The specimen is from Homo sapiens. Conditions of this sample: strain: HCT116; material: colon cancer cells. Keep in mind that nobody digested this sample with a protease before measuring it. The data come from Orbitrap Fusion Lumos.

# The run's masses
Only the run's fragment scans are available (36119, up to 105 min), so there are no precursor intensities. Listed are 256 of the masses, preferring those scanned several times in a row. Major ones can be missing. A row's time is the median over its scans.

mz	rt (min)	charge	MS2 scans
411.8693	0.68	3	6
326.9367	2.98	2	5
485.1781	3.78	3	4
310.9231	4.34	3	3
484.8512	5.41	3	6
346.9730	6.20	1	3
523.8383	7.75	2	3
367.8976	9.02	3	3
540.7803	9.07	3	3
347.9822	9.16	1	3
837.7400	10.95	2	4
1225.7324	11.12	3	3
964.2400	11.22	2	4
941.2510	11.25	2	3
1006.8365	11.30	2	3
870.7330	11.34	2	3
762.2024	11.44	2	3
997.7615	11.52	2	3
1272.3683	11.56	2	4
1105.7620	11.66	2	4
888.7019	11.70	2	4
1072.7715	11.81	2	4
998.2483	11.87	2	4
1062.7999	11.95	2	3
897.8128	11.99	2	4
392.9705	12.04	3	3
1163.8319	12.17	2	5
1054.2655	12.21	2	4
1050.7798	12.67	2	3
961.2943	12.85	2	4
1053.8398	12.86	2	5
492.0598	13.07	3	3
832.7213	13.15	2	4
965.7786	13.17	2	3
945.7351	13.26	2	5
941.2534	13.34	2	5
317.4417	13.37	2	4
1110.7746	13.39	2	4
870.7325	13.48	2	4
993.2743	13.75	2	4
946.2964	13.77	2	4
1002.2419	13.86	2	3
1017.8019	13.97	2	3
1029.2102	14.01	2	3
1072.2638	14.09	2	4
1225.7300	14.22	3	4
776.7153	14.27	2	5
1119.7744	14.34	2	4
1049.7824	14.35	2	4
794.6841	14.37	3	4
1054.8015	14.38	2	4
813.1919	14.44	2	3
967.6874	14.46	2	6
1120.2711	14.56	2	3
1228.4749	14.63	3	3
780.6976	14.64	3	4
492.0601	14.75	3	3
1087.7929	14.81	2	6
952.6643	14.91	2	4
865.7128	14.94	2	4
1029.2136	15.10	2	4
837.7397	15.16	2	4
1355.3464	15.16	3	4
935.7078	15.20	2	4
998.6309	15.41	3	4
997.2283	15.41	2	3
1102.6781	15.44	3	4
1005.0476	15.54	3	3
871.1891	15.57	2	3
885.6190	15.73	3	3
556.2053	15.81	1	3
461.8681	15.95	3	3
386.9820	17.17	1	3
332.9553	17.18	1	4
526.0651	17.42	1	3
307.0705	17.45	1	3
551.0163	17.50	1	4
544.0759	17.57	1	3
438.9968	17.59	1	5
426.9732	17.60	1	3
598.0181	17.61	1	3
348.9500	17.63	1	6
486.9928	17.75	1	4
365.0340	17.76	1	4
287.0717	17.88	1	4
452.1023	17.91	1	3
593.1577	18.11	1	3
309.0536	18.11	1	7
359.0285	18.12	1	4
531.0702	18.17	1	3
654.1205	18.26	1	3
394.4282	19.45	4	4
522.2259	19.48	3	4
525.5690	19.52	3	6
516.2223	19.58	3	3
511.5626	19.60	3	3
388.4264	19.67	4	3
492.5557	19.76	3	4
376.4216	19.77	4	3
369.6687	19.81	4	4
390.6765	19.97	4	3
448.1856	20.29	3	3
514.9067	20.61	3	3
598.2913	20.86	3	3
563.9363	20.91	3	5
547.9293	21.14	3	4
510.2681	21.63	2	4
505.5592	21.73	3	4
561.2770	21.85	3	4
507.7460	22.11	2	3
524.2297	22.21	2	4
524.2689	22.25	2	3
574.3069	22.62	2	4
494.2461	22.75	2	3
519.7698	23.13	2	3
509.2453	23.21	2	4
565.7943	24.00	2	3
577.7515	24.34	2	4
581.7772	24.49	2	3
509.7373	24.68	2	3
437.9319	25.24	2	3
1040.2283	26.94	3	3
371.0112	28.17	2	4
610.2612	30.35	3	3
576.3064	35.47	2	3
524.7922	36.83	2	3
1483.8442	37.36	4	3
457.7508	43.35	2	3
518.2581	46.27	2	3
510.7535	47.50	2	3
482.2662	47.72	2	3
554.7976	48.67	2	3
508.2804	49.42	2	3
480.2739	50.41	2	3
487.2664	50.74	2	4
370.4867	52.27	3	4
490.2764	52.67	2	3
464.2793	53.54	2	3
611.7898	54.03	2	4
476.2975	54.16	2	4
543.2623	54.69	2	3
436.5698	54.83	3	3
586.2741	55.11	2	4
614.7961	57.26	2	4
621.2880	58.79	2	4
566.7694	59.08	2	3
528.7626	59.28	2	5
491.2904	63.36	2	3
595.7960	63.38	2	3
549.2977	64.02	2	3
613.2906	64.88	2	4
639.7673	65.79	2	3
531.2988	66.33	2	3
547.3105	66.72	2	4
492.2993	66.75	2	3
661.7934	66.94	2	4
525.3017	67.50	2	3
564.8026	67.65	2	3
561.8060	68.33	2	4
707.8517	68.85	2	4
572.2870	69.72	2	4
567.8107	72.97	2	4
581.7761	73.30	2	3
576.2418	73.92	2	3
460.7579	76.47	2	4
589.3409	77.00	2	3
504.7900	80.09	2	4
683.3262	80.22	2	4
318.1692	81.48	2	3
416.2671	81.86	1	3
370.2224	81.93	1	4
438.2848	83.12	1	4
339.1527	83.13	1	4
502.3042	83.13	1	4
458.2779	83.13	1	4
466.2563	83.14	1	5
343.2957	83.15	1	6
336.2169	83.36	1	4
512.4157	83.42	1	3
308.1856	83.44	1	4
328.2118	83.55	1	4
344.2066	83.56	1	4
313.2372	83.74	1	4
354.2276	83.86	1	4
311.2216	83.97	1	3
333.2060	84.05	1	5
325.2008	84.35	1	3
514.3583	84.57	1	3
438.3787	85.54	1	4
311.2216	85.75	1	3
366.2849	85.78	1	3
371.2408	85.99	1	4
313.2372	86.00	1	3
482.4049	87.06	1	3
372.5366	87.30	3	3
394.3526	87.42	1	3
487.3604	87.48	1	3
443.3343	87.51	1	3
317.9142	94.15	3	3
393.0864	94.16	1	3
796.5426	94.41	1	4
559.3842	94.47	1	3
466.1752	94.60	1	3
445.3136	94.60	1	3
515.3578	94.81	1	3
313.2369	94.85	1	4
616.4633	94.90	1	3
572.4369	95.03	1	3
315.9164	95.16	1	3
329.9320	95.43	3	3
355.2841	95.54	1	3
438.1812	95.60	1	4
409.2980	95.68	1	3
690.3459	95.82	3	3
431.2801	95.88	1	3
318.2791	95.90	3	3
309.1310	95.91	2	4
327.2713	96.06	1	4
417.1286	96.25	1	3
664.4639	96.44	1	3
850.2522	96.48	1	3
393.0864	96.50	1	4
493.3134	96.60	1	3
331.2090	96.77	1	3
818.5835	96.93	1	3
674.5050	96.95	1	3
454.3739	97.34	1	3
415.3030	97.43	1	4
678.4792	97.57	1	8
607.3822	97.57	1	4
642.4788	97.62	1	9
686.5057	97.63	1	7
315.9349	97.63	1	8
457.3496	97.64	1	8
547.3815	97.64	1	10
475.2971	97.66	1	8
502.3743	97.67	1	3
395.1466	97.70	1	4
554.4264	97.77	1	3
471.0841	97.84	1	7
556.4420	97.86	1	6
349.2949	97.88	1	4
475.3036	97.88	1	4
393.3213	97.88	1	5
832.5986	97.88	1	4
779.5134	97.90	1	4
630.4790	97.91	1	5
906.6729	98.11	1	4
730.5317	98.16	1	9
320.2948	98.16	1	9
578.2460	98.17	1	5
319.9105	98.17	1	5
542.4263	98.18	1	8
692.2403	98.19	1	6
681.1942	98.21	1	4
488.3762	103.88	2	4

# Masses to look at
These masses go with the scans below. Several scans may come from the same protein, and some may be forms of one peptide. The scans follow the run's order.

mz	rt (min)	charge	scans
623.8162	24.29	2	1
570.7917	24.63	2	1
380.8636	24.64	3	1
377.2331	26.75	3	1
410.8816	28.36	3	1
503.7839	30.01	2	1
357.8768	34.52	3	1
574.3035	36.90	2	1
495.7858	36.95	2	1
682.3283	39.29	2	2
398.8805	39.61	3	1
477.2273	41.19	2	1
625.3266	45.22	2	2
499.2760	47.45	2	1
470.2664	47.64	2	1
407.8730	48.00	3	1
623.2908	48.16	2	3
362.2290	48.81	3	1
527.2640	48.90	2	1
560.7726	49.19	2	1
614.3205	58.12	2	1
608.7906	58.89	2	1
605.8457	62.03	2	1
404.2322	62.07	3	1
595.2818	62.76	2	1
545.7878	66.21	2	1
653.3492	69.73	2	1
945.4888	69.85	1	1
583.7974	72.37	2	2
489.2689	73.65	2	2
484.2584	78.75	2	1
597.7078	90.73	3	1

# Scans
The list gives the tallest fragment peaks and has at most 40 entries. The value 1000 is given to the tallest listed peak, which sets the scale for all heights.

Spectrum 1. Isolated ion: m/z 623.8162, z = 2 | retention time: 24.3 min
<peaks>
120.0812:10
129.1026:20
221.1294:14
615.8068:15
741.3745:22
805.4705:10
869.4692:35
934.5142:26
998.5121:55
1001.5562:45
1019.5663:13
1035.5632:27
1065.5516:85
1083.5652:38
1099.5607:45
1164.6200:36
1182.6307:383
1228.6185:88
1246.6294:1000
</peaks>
First choice: FTEKQRM[Oxidation]KY, probability 0.90
From: Ankyrin repeat domain-containing protein 18A (ANKRD18A, Q8IVF6)
Peaks accounted for:
ion	m/z
imm. F	120.0812
a2	221.1294
y5	741.3745
y6-CH4SO	805.4705
y6	869.4692
y7-CH4SO	934.5142
y7	998.5121
b8-CH4SO	1001.5562
y8-CH4SO	1035.5632
b8	1065.5516
y8	1099.5607
prec	1246.6294

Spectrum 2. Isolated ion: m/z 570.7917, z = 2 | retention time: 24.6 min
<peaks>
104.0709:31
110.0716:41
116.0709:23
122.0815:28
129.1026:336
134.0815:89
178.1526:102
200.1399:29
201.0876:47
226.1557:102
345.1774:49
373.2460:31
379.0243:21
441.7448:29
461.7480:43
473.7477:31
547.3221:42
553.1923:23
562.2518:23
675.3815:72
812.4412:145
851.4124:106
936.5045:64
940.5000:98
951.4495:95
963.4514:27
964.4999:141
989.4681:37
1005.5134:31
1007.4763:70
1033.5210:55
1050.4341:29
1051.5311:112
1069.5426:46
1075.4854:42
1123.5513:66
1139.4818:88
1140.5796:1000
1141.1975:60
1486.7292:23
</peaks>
First choice: AEQHQRTLSA, probability 0.99
From: GRIP and coiled-coil domain-containing protein 2 (GCC2, Q8IWJ2)
Peaks accounted for:
ion	m/z
imm. H	110.0716
b2	201.0876
y8-H2O(2+)	461.7480
b8-H2O(2+)	473.7477
y5	547.3221
y6	675.3815
y7	812.4412
b7	851.4124
a8	936.5045
y8	940.5000
b8	964.4999
b9-H2O	1033.5210
b9	1051.5311
y9	1069.5426
prec	1140.5796

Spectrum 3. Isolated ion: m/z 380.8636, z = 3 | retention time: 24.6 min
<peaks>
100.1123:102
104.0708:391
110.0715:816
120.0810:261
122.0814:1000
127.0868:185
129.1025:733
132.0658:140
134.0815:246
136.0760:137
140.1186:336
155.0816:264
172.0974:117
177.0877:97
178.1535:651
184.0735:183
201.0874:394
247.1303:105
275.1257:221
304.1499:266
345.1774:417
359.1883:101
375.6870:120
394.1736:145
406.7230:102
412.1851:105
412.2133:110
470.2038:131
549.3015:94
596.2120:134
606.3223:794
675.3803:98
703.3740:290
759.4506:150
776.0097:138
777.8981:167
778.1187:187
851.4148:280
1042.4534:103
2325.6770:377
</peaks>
Same neutral mass as scan 2, at another charge and at about the same time. Recurring here: scan 2's b2, b7 and y6.
First choice: AEQHQRTLSA, probability 0.99
From: GRIP and coiled-coil domain-containing protein 2 (GCC2, Q8IWJ2)
Peaks accounted for:
ion	m/z
imm. H	110.0715
y2	177.0877
b2	201.0874
b6(2+)	375.6870
y7(2+)	406.7230
y6	675.3803
b7	851.4148

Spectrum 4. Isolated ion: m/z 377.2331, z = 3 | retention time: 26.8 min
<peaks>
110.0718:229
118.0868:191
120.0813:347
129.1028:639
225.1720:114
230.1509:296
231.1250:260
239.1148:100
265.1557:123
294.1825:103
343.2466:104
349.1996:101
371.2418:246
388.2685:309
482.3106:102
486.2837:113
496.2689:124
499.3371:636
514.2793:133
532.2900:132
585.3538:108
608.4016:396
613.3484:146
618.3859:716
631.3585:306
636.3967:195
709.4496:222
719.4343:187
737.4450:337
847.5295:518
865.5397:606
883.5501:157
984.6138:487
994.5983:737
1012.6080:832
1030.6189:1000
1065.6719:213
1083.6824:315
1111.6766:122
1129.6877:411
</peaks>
First choice: RLTKHTKFV, probability 0.99
From: Large ribosomal subunit protein eL36 (RPL36, Q9Y3U8)
Peaks accounted for:
ion	m/z
imm. H	110.0718
y1	118.0868
imm. F	120.0813
int. TK	230.1509
int. HT	239.1148
y2	265.1557
a3	343.2466
b3	371.2418
b4-NH3	482.3106
b4	499.3371
int. HTKF	514.2793
a5	608.4016
y5-H2O	613.3484
b5-H2O	618.3859
y5	631.3585
b5	636.3967
a6	709.4496
b6-H2O	719.4343
b6	737.4450
b7-H2O	847.5295
b7	865.5397
a8	984.6138
b8-H2O	994.5983
b8	1012.6080
prec	1129.6877

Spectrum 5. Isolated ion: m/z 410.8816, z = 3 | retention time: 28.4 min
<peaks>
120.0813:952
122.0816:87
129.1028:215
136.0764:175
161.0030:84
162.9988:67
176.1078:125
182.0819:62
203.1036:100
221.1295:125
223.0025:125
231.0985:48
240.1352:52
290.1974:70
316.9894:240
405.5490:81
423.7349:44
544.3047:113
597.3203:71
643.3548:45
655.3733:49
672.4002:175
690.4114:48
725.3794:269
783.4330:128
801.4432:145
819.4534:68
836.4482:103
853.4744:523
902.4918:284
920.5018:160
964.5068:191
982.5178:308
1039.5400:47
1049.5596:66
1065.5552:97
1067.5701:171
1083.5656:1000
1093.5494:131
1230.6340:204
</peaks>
Relative to scan 1, the neutral mass is about 15.99 Da lighter. Shifted by that mass: scan 1's b8 to 1049.5596, y5 to 725.3794, y6 to 853.4744, y7 to 982.5178, y8 to 1083.5656.
First choice: FTEKQRMKY, probability 0.99
From: Ankyrin repeat domain-containing protein 18A (ANKRD18A, Q8IVF6)
Peaks accounted for:
ion	m/z
imm. F	120.0813
imm. Y	136.0764
y1	182.0819
int. TE-CO	203.1036
a2	221.1295
int. TE	231.0985
int. KQRM	544.3047
y4	597.3203
y5	725.3794
y6-NH3	836.4482
y6	853.4744
y7-H2O	964.5068
y7	982.5178
b8	1049.5596
y8-H2O	1065.5552
y8	1083.5656
prec	1230.6340

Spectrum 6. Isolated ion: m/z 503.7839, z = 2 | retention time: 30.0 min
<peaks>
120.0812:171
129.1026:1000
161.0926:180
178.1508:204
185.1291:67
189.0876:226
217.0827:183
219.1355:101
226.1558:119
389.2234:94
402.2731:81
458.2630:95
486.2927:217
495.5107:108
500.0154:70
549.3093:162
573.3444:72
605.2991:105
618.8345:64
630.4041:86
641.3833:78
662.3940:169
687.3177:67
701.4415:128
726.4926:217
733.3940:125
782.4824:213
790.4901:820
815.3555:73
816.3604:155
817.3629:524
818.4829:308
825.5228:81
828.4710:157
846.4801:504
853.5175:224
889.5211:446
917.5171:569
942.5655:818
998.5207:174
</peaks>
First choice: SEKIM[Oxidation]KLAA, probability 0.99
From: 60S ribosome subunit biogenesis protein NIP7 homolog (NIP7, Q9Y221)
Peaks accounted for:
ion	m/z
y2	161.0926
a2	189.0876
b2	217.0827
int. KIM[Oxidation]	389.2234
y4	402.2731
b4	458.2630
y5	549.3093
b5	605.2991
y6	662.3940
y7-CH4SO	726.4926
b6	733.3940
b7-CH4SO	782.4824
y7	790.4901
a7	818.4829
b7-H2O	828.4710
b7	846.4801
b8-CH4SO	853.5175
a8	889.5211
b8	917.5171

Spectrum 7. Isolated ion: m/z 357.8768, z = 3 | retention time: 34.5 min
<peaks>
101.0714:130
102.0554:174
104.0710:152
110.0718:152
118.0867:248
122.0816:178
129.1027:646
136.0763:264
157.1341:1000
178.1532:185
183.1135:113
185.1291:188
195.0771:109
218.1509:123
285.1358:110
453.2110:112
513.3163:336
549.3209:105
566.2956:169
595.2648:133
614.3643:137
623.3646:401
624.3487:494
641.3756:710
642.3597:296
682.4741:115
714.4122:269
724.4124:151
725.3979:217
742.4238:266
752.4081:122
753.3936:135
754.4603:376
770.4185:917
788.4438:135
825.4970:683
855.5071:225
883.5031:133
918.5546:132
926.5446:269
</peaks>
First choice: ALQKRLDEV, probability 0.90
From: Ribosome-binding protein 1 (RRBP1, Q9P2E9)
Peaks accounted for:
ion	m/z
imm. Q	101.0714
imm. E	102.0554
y1	118.0867
a2	157.1341
b2	185.1291
int. KRLD	513.3163
y6-NH3	742.4238
b7	825.4970

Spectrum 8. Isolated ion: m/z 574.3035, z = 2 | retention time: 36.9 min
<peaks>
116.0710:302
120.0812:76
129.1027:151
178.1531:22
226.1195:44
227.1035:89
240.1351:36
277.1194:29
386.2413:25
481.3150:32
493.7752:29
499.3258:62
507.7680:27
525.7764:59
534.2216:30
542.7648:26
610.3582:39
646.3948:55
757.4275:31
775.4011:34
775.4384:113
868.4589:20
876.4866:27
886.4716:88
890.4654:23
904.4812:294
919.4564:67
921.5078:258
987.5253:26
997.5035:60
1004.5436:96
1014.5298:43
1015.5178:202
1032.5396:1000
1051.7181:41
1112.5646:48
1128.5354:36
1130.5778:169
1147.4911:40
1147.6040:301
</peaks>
First choice: KEKIFEEQP, probability 0.99
From: Calcineurin-binding protein cabin-1 (CABIN1, Q9Y6J0)
Peaks accounted for:
ion	m/z
y1	116.0710
imm. F	120.0812
y2-H2O	226.1195
y2-NH3	227.1035
b2-H2O	240.1351
int. FE	277.1194
b3	386.2413
b4-H2O	481.3150
b4	499.3258
b8-H2O(2+)	507.7680
int. FEEQ	534.2216
b5	646.3948
b6-H2O	757.4275
b6	775.4384
a7	876.4866
b7-H2O	886.4716
y7	890.4654
b7	904.4812
a8	1004.5436
b8-H2O	1014.5298
b8-NH3	1015.5178
b8	1032.5396
prec	1147.6040

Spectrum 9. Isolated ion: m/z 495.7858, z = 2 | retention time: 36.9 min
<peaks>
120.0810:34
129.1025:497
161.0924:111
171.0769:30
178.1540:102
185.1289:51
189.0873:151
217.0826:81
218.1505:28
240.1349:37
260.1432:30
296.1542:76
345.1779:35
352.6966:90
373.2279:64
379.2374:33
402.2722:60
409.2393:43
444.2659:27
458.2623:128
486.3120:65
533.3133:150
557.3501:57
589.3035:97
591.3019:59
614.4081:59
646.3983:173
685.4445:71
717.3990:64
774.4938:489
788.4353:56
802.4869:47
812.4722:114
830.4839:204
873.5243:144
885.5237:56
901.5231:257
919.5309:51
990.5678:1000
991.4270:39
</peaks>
Against scan 6, the neutral mass is about 16.00 Da lighter. Recurring here: that scan's b2, b4, y2 and y4. Shifted by that mass: scan 6's b5 to 589.3035, b6 to 717.3990, b7 to 830.4839, b8 to 901.5231, y5 to 533.3133.
First choice: SEKIMKLAA, probability 0.99
From: 60S ribosome subunit biogenesis protein NIP7 homolog (NIP7, Q9Y221)
Peaks accounted for:
ion	m/z
y2	161.0924
int. LA	185.1289
a2	189.0873
b2	217.0826
int. MK	260.1432
b3	345.1779
int. KIM	373.2279
y7-NH3(2+)	379.2374
y4	402.2722
int. MKLA	444.2659
b4	458.2623
int. IMKL	486.3120
y5	533.3133
b5	589.3035
y6	646.3983
b6	717.3990
y7	774.4938
a7	802.4869
b7-H2O	812.4722
b7	830.4839
a8	873.5243
y8-H2O	885.5237
b8	901.5231
prec	990.5678

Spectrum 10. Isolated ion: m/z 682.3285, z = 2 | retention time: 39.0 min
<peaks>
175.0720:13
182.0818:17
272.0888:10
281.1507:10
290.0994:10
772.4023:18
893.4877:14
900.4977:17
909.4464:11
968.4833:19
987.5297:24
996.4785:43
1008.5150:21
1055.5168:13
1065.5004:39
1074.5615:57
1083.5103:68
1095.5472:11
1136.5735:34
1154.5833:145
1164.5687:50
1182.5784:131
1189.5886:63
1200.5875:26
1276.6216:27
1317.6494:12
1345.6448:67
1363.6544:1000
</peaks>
First choice: SSDSSKRTFSVY, probability 0.99
From: Vacuolar protein sorting-associated protein 51 homolog (VPS51, Q9UID3)
Peaks accounted for:
ion	m/z
b2	175.0720
y1	182.0818
b3-H2O	272.0888
y2	281.1507
b3	290.0994
y6	772.4023
y7	900.4977
a9	968.4833
y8	987.5297
b9	996.4785
a10	1055.5168
b10-H2O	1065.5004
y9	1074.5615
b10	1083.5103
a11	1154.5833
b11-H2O	1164.5687
b11	1182.5784
y10	1189.5886
y11	1276.6216
prec	1363.6544

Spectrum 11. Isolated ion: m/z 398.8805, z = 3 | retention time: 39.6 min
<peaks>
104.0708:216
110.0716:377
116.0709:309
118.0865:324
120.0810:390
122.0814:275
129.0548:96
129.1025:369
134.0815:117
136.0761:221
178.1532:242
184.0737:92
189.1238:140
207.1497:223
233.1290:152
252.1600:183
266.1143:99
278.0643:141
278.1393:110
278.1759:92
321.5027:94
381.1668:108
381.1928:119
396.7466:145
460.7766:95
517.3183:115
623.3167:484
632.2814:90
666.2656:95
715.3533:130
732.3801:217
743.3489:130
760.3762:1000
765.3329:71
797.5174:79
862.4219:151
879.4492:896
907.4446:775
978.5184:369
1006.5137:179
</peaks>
First choice: KIDEHHFVAV, probability 0.99
From: L-aminoadipate-semialdehyde dehydrogenase-phosphopantetheinyl transferase (AASDHPPT, Q9NRN7)
Peaks accounted for:
ion	m/z
imm. H	110.0716
y1	118.0865
imm. F	120.0810
y2	189.1238
b5	623.3167
a6	732.3801
b6-NH3	743.3489
b6	760.3762
a7	879.4492
b7	907.4446
a8	978.5184
b8	1006.5137

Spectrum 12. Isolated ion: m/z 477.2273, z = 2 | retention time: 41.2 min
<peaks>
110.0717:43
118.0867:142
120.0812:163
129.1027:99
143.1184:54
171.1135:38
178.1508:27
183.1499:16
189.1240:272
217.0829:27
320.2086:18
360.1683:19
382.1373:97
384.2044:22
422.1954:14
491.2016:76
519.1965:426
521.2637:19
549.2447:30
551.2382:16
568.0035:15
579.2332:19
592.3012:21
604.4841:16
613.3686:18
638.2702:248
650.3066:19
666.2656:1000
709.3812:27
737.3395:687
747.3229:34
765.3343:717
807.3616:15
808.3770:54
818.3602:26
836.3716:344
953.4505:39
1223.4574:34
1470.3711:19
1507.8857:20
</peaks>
Against scan 11, this peptide measures about 241.18 Da lighter. Recurring here: that scan's y1 and y2. Shifted by that mass: scan 11's b5 to 382.1373 (b3 here), b6 to 519.1965 (b4 here), b7 to 666.2656 (b5 here), b8 to 765.3343 (b6 here).
First choice: DEHHFVAV, probability 0.99
From: L-aminoadipate-semialdehyde dehydrogenase-phosphopantetheinyl transferase (AASDHPPT, Q9NRN7)
Peaks accounted for:
ion	m/z
imm. H	110.0717
y1	118.0867
imm. F	120.0812
y2-H2O	171.1135
y2	189.1240
a2	217.0829
b3	382.1373
int. HFV	384.2044
int. HHF	422.1954
a4	491.2016
b4	519.1965
int. HHFV	521.2637
int. EHHF	551.2382
a5	638.2702
b5	666.2656
y6	709.3812
a6	737.3395
b6-H2O	747.3229
b6	765.3343
a7	808.3770
b7-H2O	818.3602
b7	836.3716
prec	953.4505

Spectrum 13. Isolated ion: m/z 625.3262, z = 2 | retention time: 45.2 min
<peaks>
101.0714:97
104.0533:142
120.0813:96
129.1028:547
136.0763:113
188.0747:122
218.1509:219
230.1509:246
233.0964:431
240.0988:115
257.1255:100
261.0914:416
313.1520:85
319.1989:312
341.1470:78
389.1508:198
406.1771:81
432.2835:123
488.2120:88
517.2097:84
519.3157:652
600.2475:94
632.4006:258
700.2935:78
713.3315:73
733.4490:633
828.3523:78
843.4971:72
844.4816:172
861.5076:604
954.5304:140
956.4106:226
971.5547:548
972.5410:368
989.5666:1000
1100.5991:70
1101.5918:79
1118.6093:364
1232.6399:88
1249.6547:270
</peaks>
First choice: MEQQTISITKA, probability 0.99
From: DNA replication licensing factor MCM6 (MCM6, Q14566)
Peaks accounted for:
ion	m/z
imm. Q	101.0714
imm. M	104.0533
y2	218.1509
int. TK	230.1509
a2	233.0964
int. QQ	257.1255
b2	261.0914
y3	319.1989
b3	389.1508
y4	432.2835
b4	517.2097
y5	519.3157
b5-H2O	600.2475
y6	632.4006
b6-H2O	713.3315
y7	733.4490
y8-H2O	843.4971
y8-NH3	844.4816
y8	861.5076
y9-H2O	971.5547
y9-NH3	972.5410
y9	989.5666
y10-H2O	1100.5991
y10-NH3	1101.5918
y10	1118.6093
prec	1249.6547

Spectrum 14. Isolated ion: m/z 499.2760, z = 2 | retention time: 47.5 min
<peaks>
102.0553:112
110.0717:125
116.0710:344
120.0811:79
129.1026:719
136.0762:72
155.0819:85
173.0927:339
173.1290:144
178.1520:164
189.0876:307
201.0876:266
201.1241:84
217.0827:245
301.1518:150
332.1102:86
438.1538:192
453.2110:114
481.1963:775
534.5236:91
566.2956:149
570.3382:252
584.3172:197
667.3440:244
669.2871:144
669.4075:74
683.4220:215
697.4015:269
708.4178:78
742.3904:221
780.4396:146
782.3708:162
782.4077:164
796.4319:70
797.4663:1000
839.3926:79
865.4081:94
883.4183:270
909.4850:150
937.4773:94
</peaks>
First choice: AENIRLPNA, probability 0.99
From: Integrin alpha-6 (ITGA6, P23229)
Peaks accounted for:
ion	m/z
imm. E	102.0553
a2	173.0927
b2	201.0876
y3	301.1518
y5	570.3382
b5	584.3172
a6	669.4075
y6	683.4220
b6	697.4015
y7-NH3	780.4396
y7	797.4663
y8-NH3	909.4850
Probably mixed in: SEDISHITP (2+), giving y1 116.0710, b2 217.0827, b3 332.1102, b6 669.2871, b7 782.3708, y7 782.4077, b8 883.4183

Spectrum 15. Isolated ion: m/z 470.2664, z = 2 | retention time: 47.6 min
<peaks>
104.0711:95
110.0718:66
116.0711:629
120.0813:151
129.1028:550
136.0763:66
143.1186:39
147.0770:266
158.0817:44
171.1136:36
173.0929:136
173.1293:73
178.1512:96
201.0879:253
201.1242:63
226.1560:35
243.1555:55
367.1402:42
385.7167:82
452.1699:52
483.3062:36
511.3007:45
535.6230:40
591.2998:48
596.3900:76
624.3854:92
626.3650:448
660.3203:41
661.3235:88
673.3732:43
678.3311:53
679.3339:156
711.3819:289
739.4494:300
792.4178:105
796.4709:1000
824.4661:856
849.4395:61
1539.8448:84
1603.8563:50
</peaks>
First choice: AELPRGSIP, probability 0.98
From: DNA replication licensing factor MCM6 (MCM6, Q14566)
Peaks accounted for:
ion	m/z
y1	116.0711
a2	173.0929
int. SI-CO	173.1293
b2	201.0879
int. SI	201.1242
y5-H2O	511.3007
y6	626.3650
b7	711.3819
y7	739.4494
a8	796.4709
b8	824.4661

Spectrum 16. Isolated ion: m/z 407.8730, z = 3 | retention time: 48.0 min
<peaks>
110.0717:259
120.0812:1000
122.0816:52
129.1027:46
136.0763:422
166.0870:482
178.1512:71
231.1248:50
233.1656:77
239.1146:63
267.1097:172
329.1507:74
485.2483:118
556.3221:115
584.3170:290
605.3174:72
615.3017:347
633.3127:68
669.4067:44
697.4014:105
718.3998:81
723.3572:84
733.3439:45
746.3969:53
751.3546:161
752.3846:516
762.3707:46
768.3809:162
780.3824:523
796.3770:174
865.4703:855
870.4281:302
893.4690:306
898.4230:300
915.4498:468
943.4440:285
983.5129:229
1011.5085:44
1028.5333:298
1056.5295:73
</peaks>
First choice: HETKHFIYF, probability 0.99
From: Dynein light chain 1, cytoplasmic (DYNLL1, P63167) (or a close relative)
Peaks accounted for:
ion	m/z
imm. H	110.0717
imm. F	120.0812
imm. Y	136.0763
y1	166.0870
a2	239.1146
b2	267.1097
y2	329.1507
a5	605.3174
b5-H2O	615.3017
b5	633.3127
a6	752.3846
b6-H2O	762.3707
b6	780.3824
a7	865.4703
b7	893.4690
a8	1028.5333
b8	1056.5295

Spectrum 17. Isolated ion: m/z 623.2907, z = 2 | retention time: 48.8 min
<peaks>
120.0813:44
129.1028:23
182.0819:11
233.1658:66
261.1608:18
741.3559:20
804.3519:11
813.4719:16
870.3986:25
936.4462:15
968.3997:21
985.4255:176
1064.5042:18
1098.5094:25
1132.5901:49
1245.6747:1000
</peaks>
First choice: FLDESRSTQY, probability 0.99
From: RuvB-like 2 (RUVBL2, Q9Y230)
Peaks accounted for:
ion	m/z
imm. F	120.0813
y1	182.0819
a2	233.1658
b2	261.1608
y6	741.3559
y7	870.3986
b8	936.4462
y8-NH3	968.3997
y8	985.4255
b9	1064.5042
y9	1098.5094

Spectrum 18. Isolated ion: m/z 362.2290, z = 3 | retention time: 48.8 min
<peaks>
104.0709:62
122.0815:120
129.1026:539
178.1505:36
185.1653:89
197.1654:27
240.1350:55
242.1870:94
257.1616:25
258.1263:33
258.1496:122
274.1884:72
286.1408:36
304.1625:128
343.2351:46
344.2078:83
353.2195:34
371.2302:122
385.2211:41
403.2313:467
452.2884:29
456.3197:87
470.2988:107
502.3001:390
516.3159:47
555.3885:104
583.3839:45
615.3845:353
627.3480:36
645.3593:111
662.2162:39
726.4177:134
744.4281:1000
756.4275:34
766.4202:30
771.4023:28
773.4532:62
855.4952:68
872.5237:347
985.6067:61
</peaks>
First choice: VLKEIVERV, probability 0.99
From: Caprin-1 (CAPRIN1, Q14444)
Peaks accounted for:
ion	m/z
a2	185.1653
int. LK	242.1870
y2-NH3	257.1616
y2	274.1884
int. LKE-H2O	353.2195
int. LKE	371.2302
y3-H2O	385.2211
y3	403.2313
b4-H2O	452.2884
b4	470.2988
y4	502.3001
a5	555.3885
b5	583.3839
y5	615.3845
y6-H2O	726.4177
y6	744.4281
y7-NH3	855.4952
y7	872.5237
y8	985.6067

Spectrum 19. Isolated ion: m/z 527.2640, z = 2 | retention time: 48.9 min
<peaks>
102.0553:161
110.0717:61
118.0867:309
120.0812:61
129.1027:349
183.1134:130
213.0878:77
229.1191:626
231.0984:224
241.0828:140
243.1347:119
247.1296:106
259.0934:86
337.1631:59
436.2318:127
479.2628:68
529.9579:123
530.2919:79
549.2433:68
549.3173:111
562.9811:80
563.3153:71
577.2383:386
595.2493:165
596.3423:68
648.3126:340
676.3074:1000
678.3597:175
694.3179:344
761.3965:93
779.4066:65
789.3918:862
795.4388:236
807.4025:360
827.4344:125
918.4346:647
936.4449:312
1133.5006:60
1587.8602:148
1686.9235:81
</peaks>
First choice: EEAQHVLEV, probability 0.99
From: Melanophilin (MLPH, Q9BV36)
Peaks accounted for:
ion	m/z
a1	102.0553
imm. H	110.0717
y1	118.0867
y2-H2O	229.1191
a2	231.0984
b2-H2O	241.0828
int. LE	243.1347
y2	247.1296
b2	259.0934
int. AQH	337.1631
int. AQHV	436.2318
int. HVLE	479.2628
b5-H2O	577.2383
b5	595.2493
y5	596.3423
b6-H2O	676.3074
b6	694.3179
a7	779.4066
b7-H2O	789.3918
y7	795.4388
b7	807.4025
b8-H2O	918.4346
b8	936.4449

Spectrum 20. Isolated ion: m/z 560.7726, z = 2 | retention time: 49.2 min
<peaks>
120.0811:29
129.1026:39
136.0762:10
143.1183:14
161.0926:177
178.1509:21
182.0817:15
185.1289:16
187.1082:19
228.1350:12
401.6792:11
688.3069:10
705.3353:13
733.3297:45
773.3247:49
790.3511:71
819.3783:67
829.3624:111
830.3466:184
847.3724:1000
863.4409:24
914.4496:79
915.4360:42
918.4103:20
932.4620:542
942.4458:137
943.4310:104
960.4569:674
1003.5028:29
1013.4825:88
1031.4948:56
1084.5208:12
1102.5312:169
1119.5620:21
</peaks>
First choice: QERDGFGGLAA, probability 0.99
From: Far upstream element-binding protein 3 (FUBP3, Q96I24)
Peaks accounted for:
ion	m/z
imm. F	120.0811
y2	161.0926
int. LA	185.1289
int. GGL	228.1350
a6	705.3353
b6	733.3297
b7-NH3	773.3247
b7	790.3511
a8	819.3783
b8-H2O	829.3624
b8-NH3	830.3466
b8	847.3724
y9	863.4409
a9	932.4620
b9-H2O	942.4458
b9-NH3	943.4310
b9	960.4569
a10	1003.5028
b10-H2O	1013.4825
b10	1031.4948

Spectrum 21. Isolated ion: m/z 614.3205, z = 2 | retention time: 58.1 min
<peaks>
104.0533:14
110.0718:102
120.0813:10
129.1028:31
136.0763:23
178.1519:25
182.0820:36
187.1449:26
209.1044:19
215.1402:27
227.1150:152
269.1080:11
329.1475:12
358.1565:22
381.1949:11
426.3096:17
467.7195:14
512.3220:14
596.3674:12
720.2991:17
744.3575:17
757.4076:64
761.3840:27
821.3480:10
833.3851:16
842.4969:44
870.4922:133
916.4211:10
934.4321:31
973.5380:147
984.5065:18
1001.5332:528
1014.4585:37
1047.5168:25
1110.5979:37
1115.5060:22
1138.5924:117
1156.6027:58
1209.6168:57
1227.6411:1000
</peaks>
First choice: RLLEMNLMHA, probability 0.99
From: Clathrin heavy chain 1 (CLTC, Q00610)
Peaks accounted for:
ion	m/z
imm. M	104.0533
imm. H	110.0718
y2-H2O	209.1044
y2	227.1150
y3	358.1565
b4	512.3220
b6	757.4076
a7	842.4969
b7	870.4922
a8	973.5380
b8-NH3	984.5065
b8	1001.5332
a9	1110.5979
b9	1138.5924
prec	1227.6411

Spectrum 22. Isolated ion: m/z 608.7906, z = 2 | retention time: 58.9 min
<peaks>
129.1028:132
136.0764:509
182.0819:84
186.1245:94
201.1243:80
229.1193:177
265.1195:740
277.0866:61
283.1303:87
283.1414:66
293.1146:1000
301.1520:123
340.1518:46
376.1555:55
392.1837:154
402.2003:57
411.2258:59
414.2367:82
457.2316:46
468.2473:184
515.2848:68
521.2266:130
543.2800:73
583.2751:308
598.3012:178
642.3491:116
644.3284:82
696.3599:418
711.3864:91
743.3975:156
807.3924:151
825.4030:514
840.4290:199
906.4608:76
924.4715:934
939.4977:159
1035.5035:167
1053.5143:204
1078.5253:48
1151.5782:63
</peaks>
First choice: YEVEIDGKTY, probability 0.99
From: Methionine aminopeptidase 2 (METAP2, P50579)
Peaks accounted for:
ion	m/z
imm. Y	136.0764
y1	182.0819
int. GK	186.1245
int. EV-CO	201.1243
int. EV	229.1193
a2	265.1195
y2	283.1303
b2	293.1146
int. DGK	301.1520
b3	392.1837
int. DGKT	402.2003
y3	411.2258
int. IDGK	414.2367
int. VEID	457.2316
y4	468.2473
b4	521.2266
y5	583.2751
y6	696.3599
y7-H2O	807.3924
y7	825.4030
y8-H2O	906.4608
y8	924.4715
b9	1035.5035
y9	1053.5143

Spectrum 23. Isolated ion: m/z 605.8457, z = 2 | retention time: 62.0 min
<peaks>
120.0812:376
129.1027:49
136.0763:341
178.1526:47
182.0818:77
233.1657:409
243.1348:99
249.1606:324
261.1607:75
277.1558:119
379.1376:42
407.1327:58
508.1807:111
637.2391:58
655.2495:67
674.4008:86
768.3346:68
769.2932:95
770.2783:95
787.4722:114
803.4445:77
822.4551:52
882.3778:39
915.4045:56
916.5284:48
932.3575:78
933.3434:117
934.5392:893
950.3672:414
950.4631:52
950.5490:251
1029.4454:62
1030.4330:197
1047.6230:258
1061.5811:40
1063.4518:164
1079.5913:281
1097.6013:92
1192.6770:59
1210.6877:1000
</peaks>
First choice: YLFERIKEL, probability 0.99
From: Transmembrane protein 209 (TMEM209, Q96SK2)
Peaks accounted for:
ion	m/z
imm. F	120.0812
imm. Y	136.0763
int. LF-CO	233.1657
y2-H2O	243.1348
a2	249.1606
int. LF	261.1607
b2	277.1558
y6	787.4722
b6	822.4551
y7-H2O	916.5284
y7	934.5392
b7	950.5490
y8	1047.6230
b8-H2O	1061.5811
b8	1079.5913
prec	1210.6877

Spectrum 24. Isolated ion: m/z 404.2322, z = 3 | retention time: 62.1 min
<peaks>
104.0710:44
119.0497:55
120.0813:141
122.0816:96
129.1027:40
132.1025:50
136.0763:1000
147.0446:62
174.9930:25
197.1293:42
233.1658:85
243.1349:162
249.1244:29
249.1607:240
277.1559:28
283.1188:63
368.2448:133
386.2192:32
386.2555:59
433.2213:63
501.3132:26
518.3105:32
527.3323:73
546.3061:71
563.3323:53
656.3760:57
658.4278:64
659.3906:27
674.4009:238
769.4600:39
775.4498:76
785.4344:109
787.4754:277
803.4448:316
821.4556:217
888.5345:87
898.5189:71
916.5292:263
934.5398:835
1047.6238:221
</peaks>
Same neutral mass as scan 23, at another charge and at about the same time. The peaks in common include that scan's b2, y6, y7 and y8.
First choice: YLFERIKEL, probability 0.99
From: Transmembrane protein 209 (TMEM209, Q96SK2)
Peaks accounted for:
ion	m/z
imm. F	120.0813
y1	132.1025
imm. Y	136.0763
y2-H2O	243.1349
a2	249.1607
b2	277.1559
int. FER	433.2213
int. ERIK	527.3323
int. LFER	546.3061
y5	658.4278
y6-H2O	769.4600
y6	787.4754
y7-H2O	916.5292
y7	934.5398
y8	1047.6238

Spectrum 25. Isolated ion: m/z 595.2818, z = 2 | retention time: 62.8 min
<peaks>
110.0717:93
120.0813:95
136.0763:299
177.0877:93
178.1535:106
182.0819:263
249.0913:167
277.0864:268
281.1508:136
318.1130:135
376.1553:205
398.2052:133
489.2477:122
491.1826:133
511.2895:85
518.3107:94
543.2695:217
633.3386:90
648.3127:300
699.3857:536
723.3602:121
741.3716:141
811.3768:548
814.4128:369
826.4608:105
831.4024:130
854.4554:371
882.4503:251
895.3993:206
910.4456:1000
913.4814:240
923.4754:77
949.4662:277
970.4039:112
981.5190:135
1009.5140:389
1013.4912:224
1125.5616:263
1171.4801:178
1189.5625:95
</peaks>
First choice: M[Oxidation]EVDPIGHLY, probability 0.99
From: Melanoma-associated antigen 3 (MAGEA3, P43357)
Peaks accounted for:
ion	m/z
imm. H	110.0717
imm. Y	136.0763
y1	182.0819
a2	249.0913
b2	277.0864
b3	376.1553
y4	489.2477
b4	491.1826
int. PIGHL	518.3107
y6	699.3857
y7	814.4128
b8-CH4SO	831.4024
b8	895.3993
y8	913.4814
prec	1189.5625

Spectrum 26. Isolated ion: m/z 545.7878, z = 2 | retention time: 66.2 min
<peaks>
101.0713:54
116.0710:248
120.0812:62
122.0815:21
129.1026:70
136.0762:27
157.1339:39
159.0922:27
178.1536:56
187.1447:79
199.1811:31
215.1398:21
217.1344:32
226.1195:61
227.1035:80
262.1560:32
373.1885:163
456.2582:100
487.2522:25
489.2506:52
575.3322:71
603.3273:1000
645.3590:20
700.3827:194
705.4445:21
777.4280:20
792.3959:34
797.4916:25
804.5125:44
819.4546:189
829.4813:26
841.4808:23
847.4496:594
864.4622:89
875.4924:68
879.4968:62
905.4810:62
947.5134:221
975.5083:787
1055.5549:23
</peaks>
First choice: REAVFPFQP, probability 0.99
From: Galectin-1 (LGALS1, P09382)
Peaks accounted for:
ion	m/z
imm. Q	101.0713
y1	116.0710
imm. F	120.0812
y2-H2O	226.1195
y2-NH3	227.1035
y3-H2O	373.1885
b4	456.2582
a5	575.3322
b5	603.3273
b6	700.3827
a7	819.4546
b7	847.4496
a8	947.5134
b8	975.5083

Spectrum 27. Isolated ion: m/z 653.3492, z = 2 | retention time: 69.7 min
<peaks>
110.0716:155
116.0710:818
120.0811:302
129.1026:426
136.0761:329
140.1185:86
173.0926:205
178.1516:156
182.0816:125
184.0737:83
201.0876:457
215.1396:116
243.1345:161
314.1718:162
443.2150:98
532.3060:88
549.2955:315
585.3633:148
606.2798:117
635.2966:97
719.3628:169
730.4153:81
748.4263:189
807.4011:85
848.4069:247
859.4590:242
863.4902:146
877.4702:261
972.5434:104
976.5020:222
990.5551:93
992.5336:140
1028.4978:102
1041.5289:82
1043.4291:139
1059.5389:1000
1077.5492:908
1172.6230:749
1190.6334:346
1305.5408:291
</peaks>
First choice: AEIEYLEKTLP, probability 0.99
From: L-selectin (SELL, P14151)
Peaks accounted for:
ion	m/z
y1	116.0710
imm. Y	136.0761
a2	173.0926
b2	201.0876
int. TL	215.1396
int. EI	243.1345
b3	314.1718
b4	443.2150
b5	606.2798
b6	719.3628
b7	848.4069
y7	863.4902
b8	976.5020
y8	992.5336
b9-H2O	1059.5389
b9	1077.5492
b10-H2O	1172.6230
b10	1190.6334

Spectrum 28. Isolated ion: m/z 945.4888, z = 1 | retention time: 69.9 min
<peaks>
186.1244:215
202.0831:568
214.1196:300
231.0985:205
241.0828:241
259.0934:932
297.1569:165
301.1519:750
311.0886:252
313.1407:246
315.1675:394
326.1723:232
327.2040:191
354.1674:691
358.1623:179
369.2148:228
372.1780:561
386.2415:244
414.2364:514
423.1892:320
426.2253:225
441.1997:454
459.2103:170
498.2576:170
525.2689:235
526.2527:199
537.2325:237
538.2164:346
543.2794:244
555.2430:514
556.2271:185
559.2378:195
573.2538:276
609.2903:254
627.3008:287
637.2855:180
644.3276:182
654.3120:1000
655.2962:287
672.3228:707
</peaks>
First choice: EELSNVLAA, probability 0.99
From: Large ribosomal subunit protein eL36 (RPL36, Q9Y3U8)
Peaks accounted for:
ion	m/z
a2	231.0985
b2	259.0934
int. LSN-H2O	297.1569
int. SNV	301.1519
int. LSN	315.1675
int. NVL	327.2040
b3	372.1780
int. LSNV	414.2364
b4-H2O	441.1997
b4	459.2103
b5-H2O	555.2430
b5-NH3	556.2271
b5	573.2538
a6	644.3276
b6-H2O	654.3120
b6-NH3	655.2962
b6	672.3228

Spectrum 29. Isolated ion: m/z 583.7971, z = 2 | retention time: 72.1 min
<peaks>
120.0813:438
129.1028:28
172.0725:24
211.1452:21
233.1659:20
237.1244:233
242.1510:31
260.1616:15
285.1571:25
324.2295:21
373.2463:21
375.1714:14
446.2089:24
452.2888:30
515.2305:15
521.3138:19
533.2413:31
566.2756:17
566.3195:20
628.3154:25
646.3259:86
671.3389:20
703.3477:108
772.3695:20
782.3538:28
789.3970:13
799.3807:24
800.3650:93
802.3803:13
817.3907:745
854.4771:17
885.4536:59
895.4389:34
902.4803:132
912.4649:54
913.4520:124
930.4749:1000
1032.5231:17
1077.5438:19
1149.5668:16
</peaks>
First choice: KMDASLGNLFA, probability 0.99
From: Protein FAM3C (FAM3C, Q92520)
Peaks accounted for:
ion	m/z
imm. F	120.0813
int. GN	172.0725
y2	237.1244
int. LGN	285.1571
b3	375.1714
b4	446.2089
b5-H2O	515.2305
b5	533.2413
b6-H2O	628.3154
b6	646.3259
b7	703.3477
a8	789.3970
b8-H2O	799.3807
b8-NH3	800.3650
b8	817.3907
a9	902.4803
b9-H2O	912.4649
b9-NH3	913.4520
b9	930.4749
b10	1077.5438

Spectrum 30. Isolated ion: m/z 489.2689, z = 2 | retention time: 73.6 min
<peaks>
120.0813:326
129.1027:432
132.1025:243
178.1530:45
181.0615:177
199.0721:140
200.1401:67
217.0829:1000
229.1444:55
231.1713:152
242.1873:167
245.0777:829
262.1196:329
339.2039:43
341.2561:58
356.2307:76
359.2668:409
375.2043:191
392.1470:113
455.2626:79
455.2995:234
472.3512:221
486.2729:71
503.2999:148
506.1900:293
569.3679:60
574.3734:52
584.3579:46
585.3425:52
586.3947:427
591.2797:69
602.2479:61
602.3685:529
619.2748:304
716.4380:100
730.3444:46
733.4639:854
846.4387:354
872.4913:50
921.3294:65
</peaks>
First choice: DEFNIKVL, probability 0.98
From: Cytohesin-3 (CYTH3, O43739)
Peaks accounted for:
ion	m/z
imm. F	120.0813
y1	132.1025
a2	217.0829
y2	231.1713
int. IK	242.1873
b2	245.0777
int. FN	262.1196
y3-H2O	341.2561
int. NIK	356.2307
y3	359.2668
int. FNI	375.2043
b3	392.1470
int. NIKV	455.2995
y4	472.3512
int. FNIK	503.2999
b4	506.1900
y5-NH3	569.3679
y5	586.3947
a5	591.2797
b5-NH3	602.2479
b5	619.2748
y6-NH3	716.4380
b6-NH3	730.3444
y6	733.4639
b7	846.4387

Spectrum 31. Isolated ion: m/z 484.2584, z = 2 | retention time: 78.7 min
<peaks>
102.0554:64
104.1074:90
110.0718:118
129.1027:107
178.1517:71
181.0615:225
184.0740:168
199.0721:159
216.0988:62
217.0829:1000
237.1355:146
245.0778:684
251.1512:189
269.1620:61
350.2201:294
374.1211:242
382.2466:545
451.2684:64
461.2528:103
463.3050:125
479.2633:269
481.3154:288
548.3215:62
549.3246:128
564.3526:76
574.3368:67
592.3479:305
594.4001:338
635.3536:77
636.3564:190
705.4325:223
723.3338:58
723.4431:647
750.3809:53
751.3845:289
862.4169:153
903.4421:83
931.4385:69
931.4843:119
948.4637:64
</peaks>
First choice: DEELVLHL, probability 0.70; or DEELVHLL, probability 0.20
Peaks accounted for (first sequence):
ion	m/z
imm. E	102.0554
imm. H	110.0718
a2	217.0829
b2	245.0778
y2-H2O	251.1512
y2	269.1620
int. VLH	350.2201
b3	374.1211
y3	382.2466
y4-H2O	463.3050
y4	481.3154
y5	594.4001
y6-H2O	705.4325
y6	723.4431
Probably mixed in: NTDSPLRY (2+), giving b2 216.0988, y3 451.2684, y4 548.3215, y5 635.3536, y6 750.3809

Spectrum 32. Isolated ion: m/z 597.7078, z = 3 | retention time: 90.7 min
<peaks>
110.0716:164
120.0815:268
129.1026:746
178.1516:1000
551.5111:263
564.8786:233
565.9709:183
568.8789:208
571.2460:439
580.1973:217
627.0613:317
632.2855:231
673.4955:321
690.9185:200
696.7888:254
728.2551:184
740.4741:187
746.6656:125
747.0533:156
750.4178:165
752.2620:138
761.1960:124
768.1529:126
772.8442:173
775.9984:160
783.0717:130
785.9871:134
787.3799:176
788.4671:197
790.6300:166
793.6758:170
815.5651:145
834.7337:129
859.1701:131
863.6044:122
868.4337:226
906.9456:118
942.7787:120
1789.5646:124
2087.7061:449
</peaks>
First choice: unidentified

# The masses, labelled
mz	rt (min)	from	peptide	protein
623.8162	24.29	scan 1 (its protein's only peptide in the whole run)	FTEKQRM[Oxidation]KY	ANKRD18A (rests on one peptide)
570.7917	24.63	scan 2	AEQHQRTLSA	GCC2
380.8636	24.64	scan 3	AEQHQRTLSA	GCC2
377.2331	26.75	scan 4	RLTKHTKFV	RPL36
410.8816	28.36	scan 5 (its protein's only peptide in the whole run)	FTEKQRMKY	ANKRD18A (rests on one peptide)
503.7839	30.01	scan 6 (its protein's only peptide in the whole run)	SEKIM[Oxidation]KLAA	NIP7 (rests on one peptide)
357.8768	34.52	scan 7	ALQKRLDEV	RRBP1
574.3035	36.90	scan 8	KEKIFEEQP	CABIN1
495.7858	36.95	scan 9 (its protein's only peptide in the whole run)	SEKIMKLAA	NIP7 (rests on one peptide)
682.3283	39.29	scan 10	SSDSSKRTFSVY	VPS51
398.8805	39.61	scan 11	KIDEHHFVAV	AASDHPPT
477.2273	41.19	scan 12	DEHHFVAV	AASDHPPT
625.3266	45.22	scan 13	MEQQTISITKA	MCM6
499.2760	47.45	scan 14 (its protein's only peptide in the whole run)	AENIRLPNA	ITGA6 (rests on one peptide)
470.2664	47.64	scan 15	AELPRGSIP	MCM6
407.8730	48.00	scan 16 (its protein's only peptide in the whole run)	HETKHFIYF	DYNLL1 (or a close relative) (rests on one peptide)
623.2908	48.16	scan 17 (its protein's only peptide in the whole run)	FLDESRSTQY	RUVBL2 (rests on one peptide)
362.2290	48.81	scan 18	VLKEIVERV	CAPRIN1
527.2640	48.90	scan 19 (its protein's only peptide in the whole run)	EEAQHVLEV	MLPH (rests on one peptide)
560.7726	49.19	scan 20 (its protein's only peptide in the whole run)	QERDGFGGLAA	FUBP3 (rests on one peptide)
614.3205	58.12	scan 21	RLLEMNLMHA	CLTC
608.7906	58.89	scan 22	YEVEIDGKTY	METAP2
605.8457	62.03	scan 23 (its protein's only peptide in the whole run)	YLFERIKEL	TMEM209 (rests on one peptide)
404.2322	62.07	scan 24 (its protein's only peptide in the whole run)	YLFERIKEL	TMEM209 (rests on one peptide)
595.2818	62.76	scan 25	M[Oxidation]EVDPIGHLY	MAGEA3
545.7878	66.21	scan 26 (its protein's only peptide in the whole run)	REAVFPFQP	LGALS1 (rests on one peptide)
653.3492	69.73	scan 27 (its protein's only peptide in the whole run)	AEIEYLEKTLP	SELL (rests on one peptide)
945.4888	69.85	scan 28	EELSNVLAA	RPL36
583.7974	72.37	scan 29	KMDASLGNLFA	FAM3C
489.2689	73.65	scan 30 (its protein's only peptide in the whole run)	DEFNIKVL	CYTH3 (rests on one peptide)
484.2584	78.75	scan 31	DEELVLHL (uncertain)	-
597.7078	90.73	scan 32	unlabelled	-

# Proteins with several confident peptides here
- Scans 4 and 28: 2 peptides of Large ribosomal subunit protein eL36 (RPL36, Q9Y3U8). These scans cover residues 32-40 and 88-96 of its 105 residues.
- Scans 11 and 12: 2 peptides of L-aminoadipate-semialdehyde dehydrogenase-phosphopantetheinyl transferase (AASDHPPT, Q9NRN7). These scans cover residues 234-243 of its 309 residues.
- Scans 13 and 15: 2 peptides of DNA replication licensing factor MCM6 (MCM6, Q14566). These scans cover residues 213-221 and 477-487 of its 821 residues.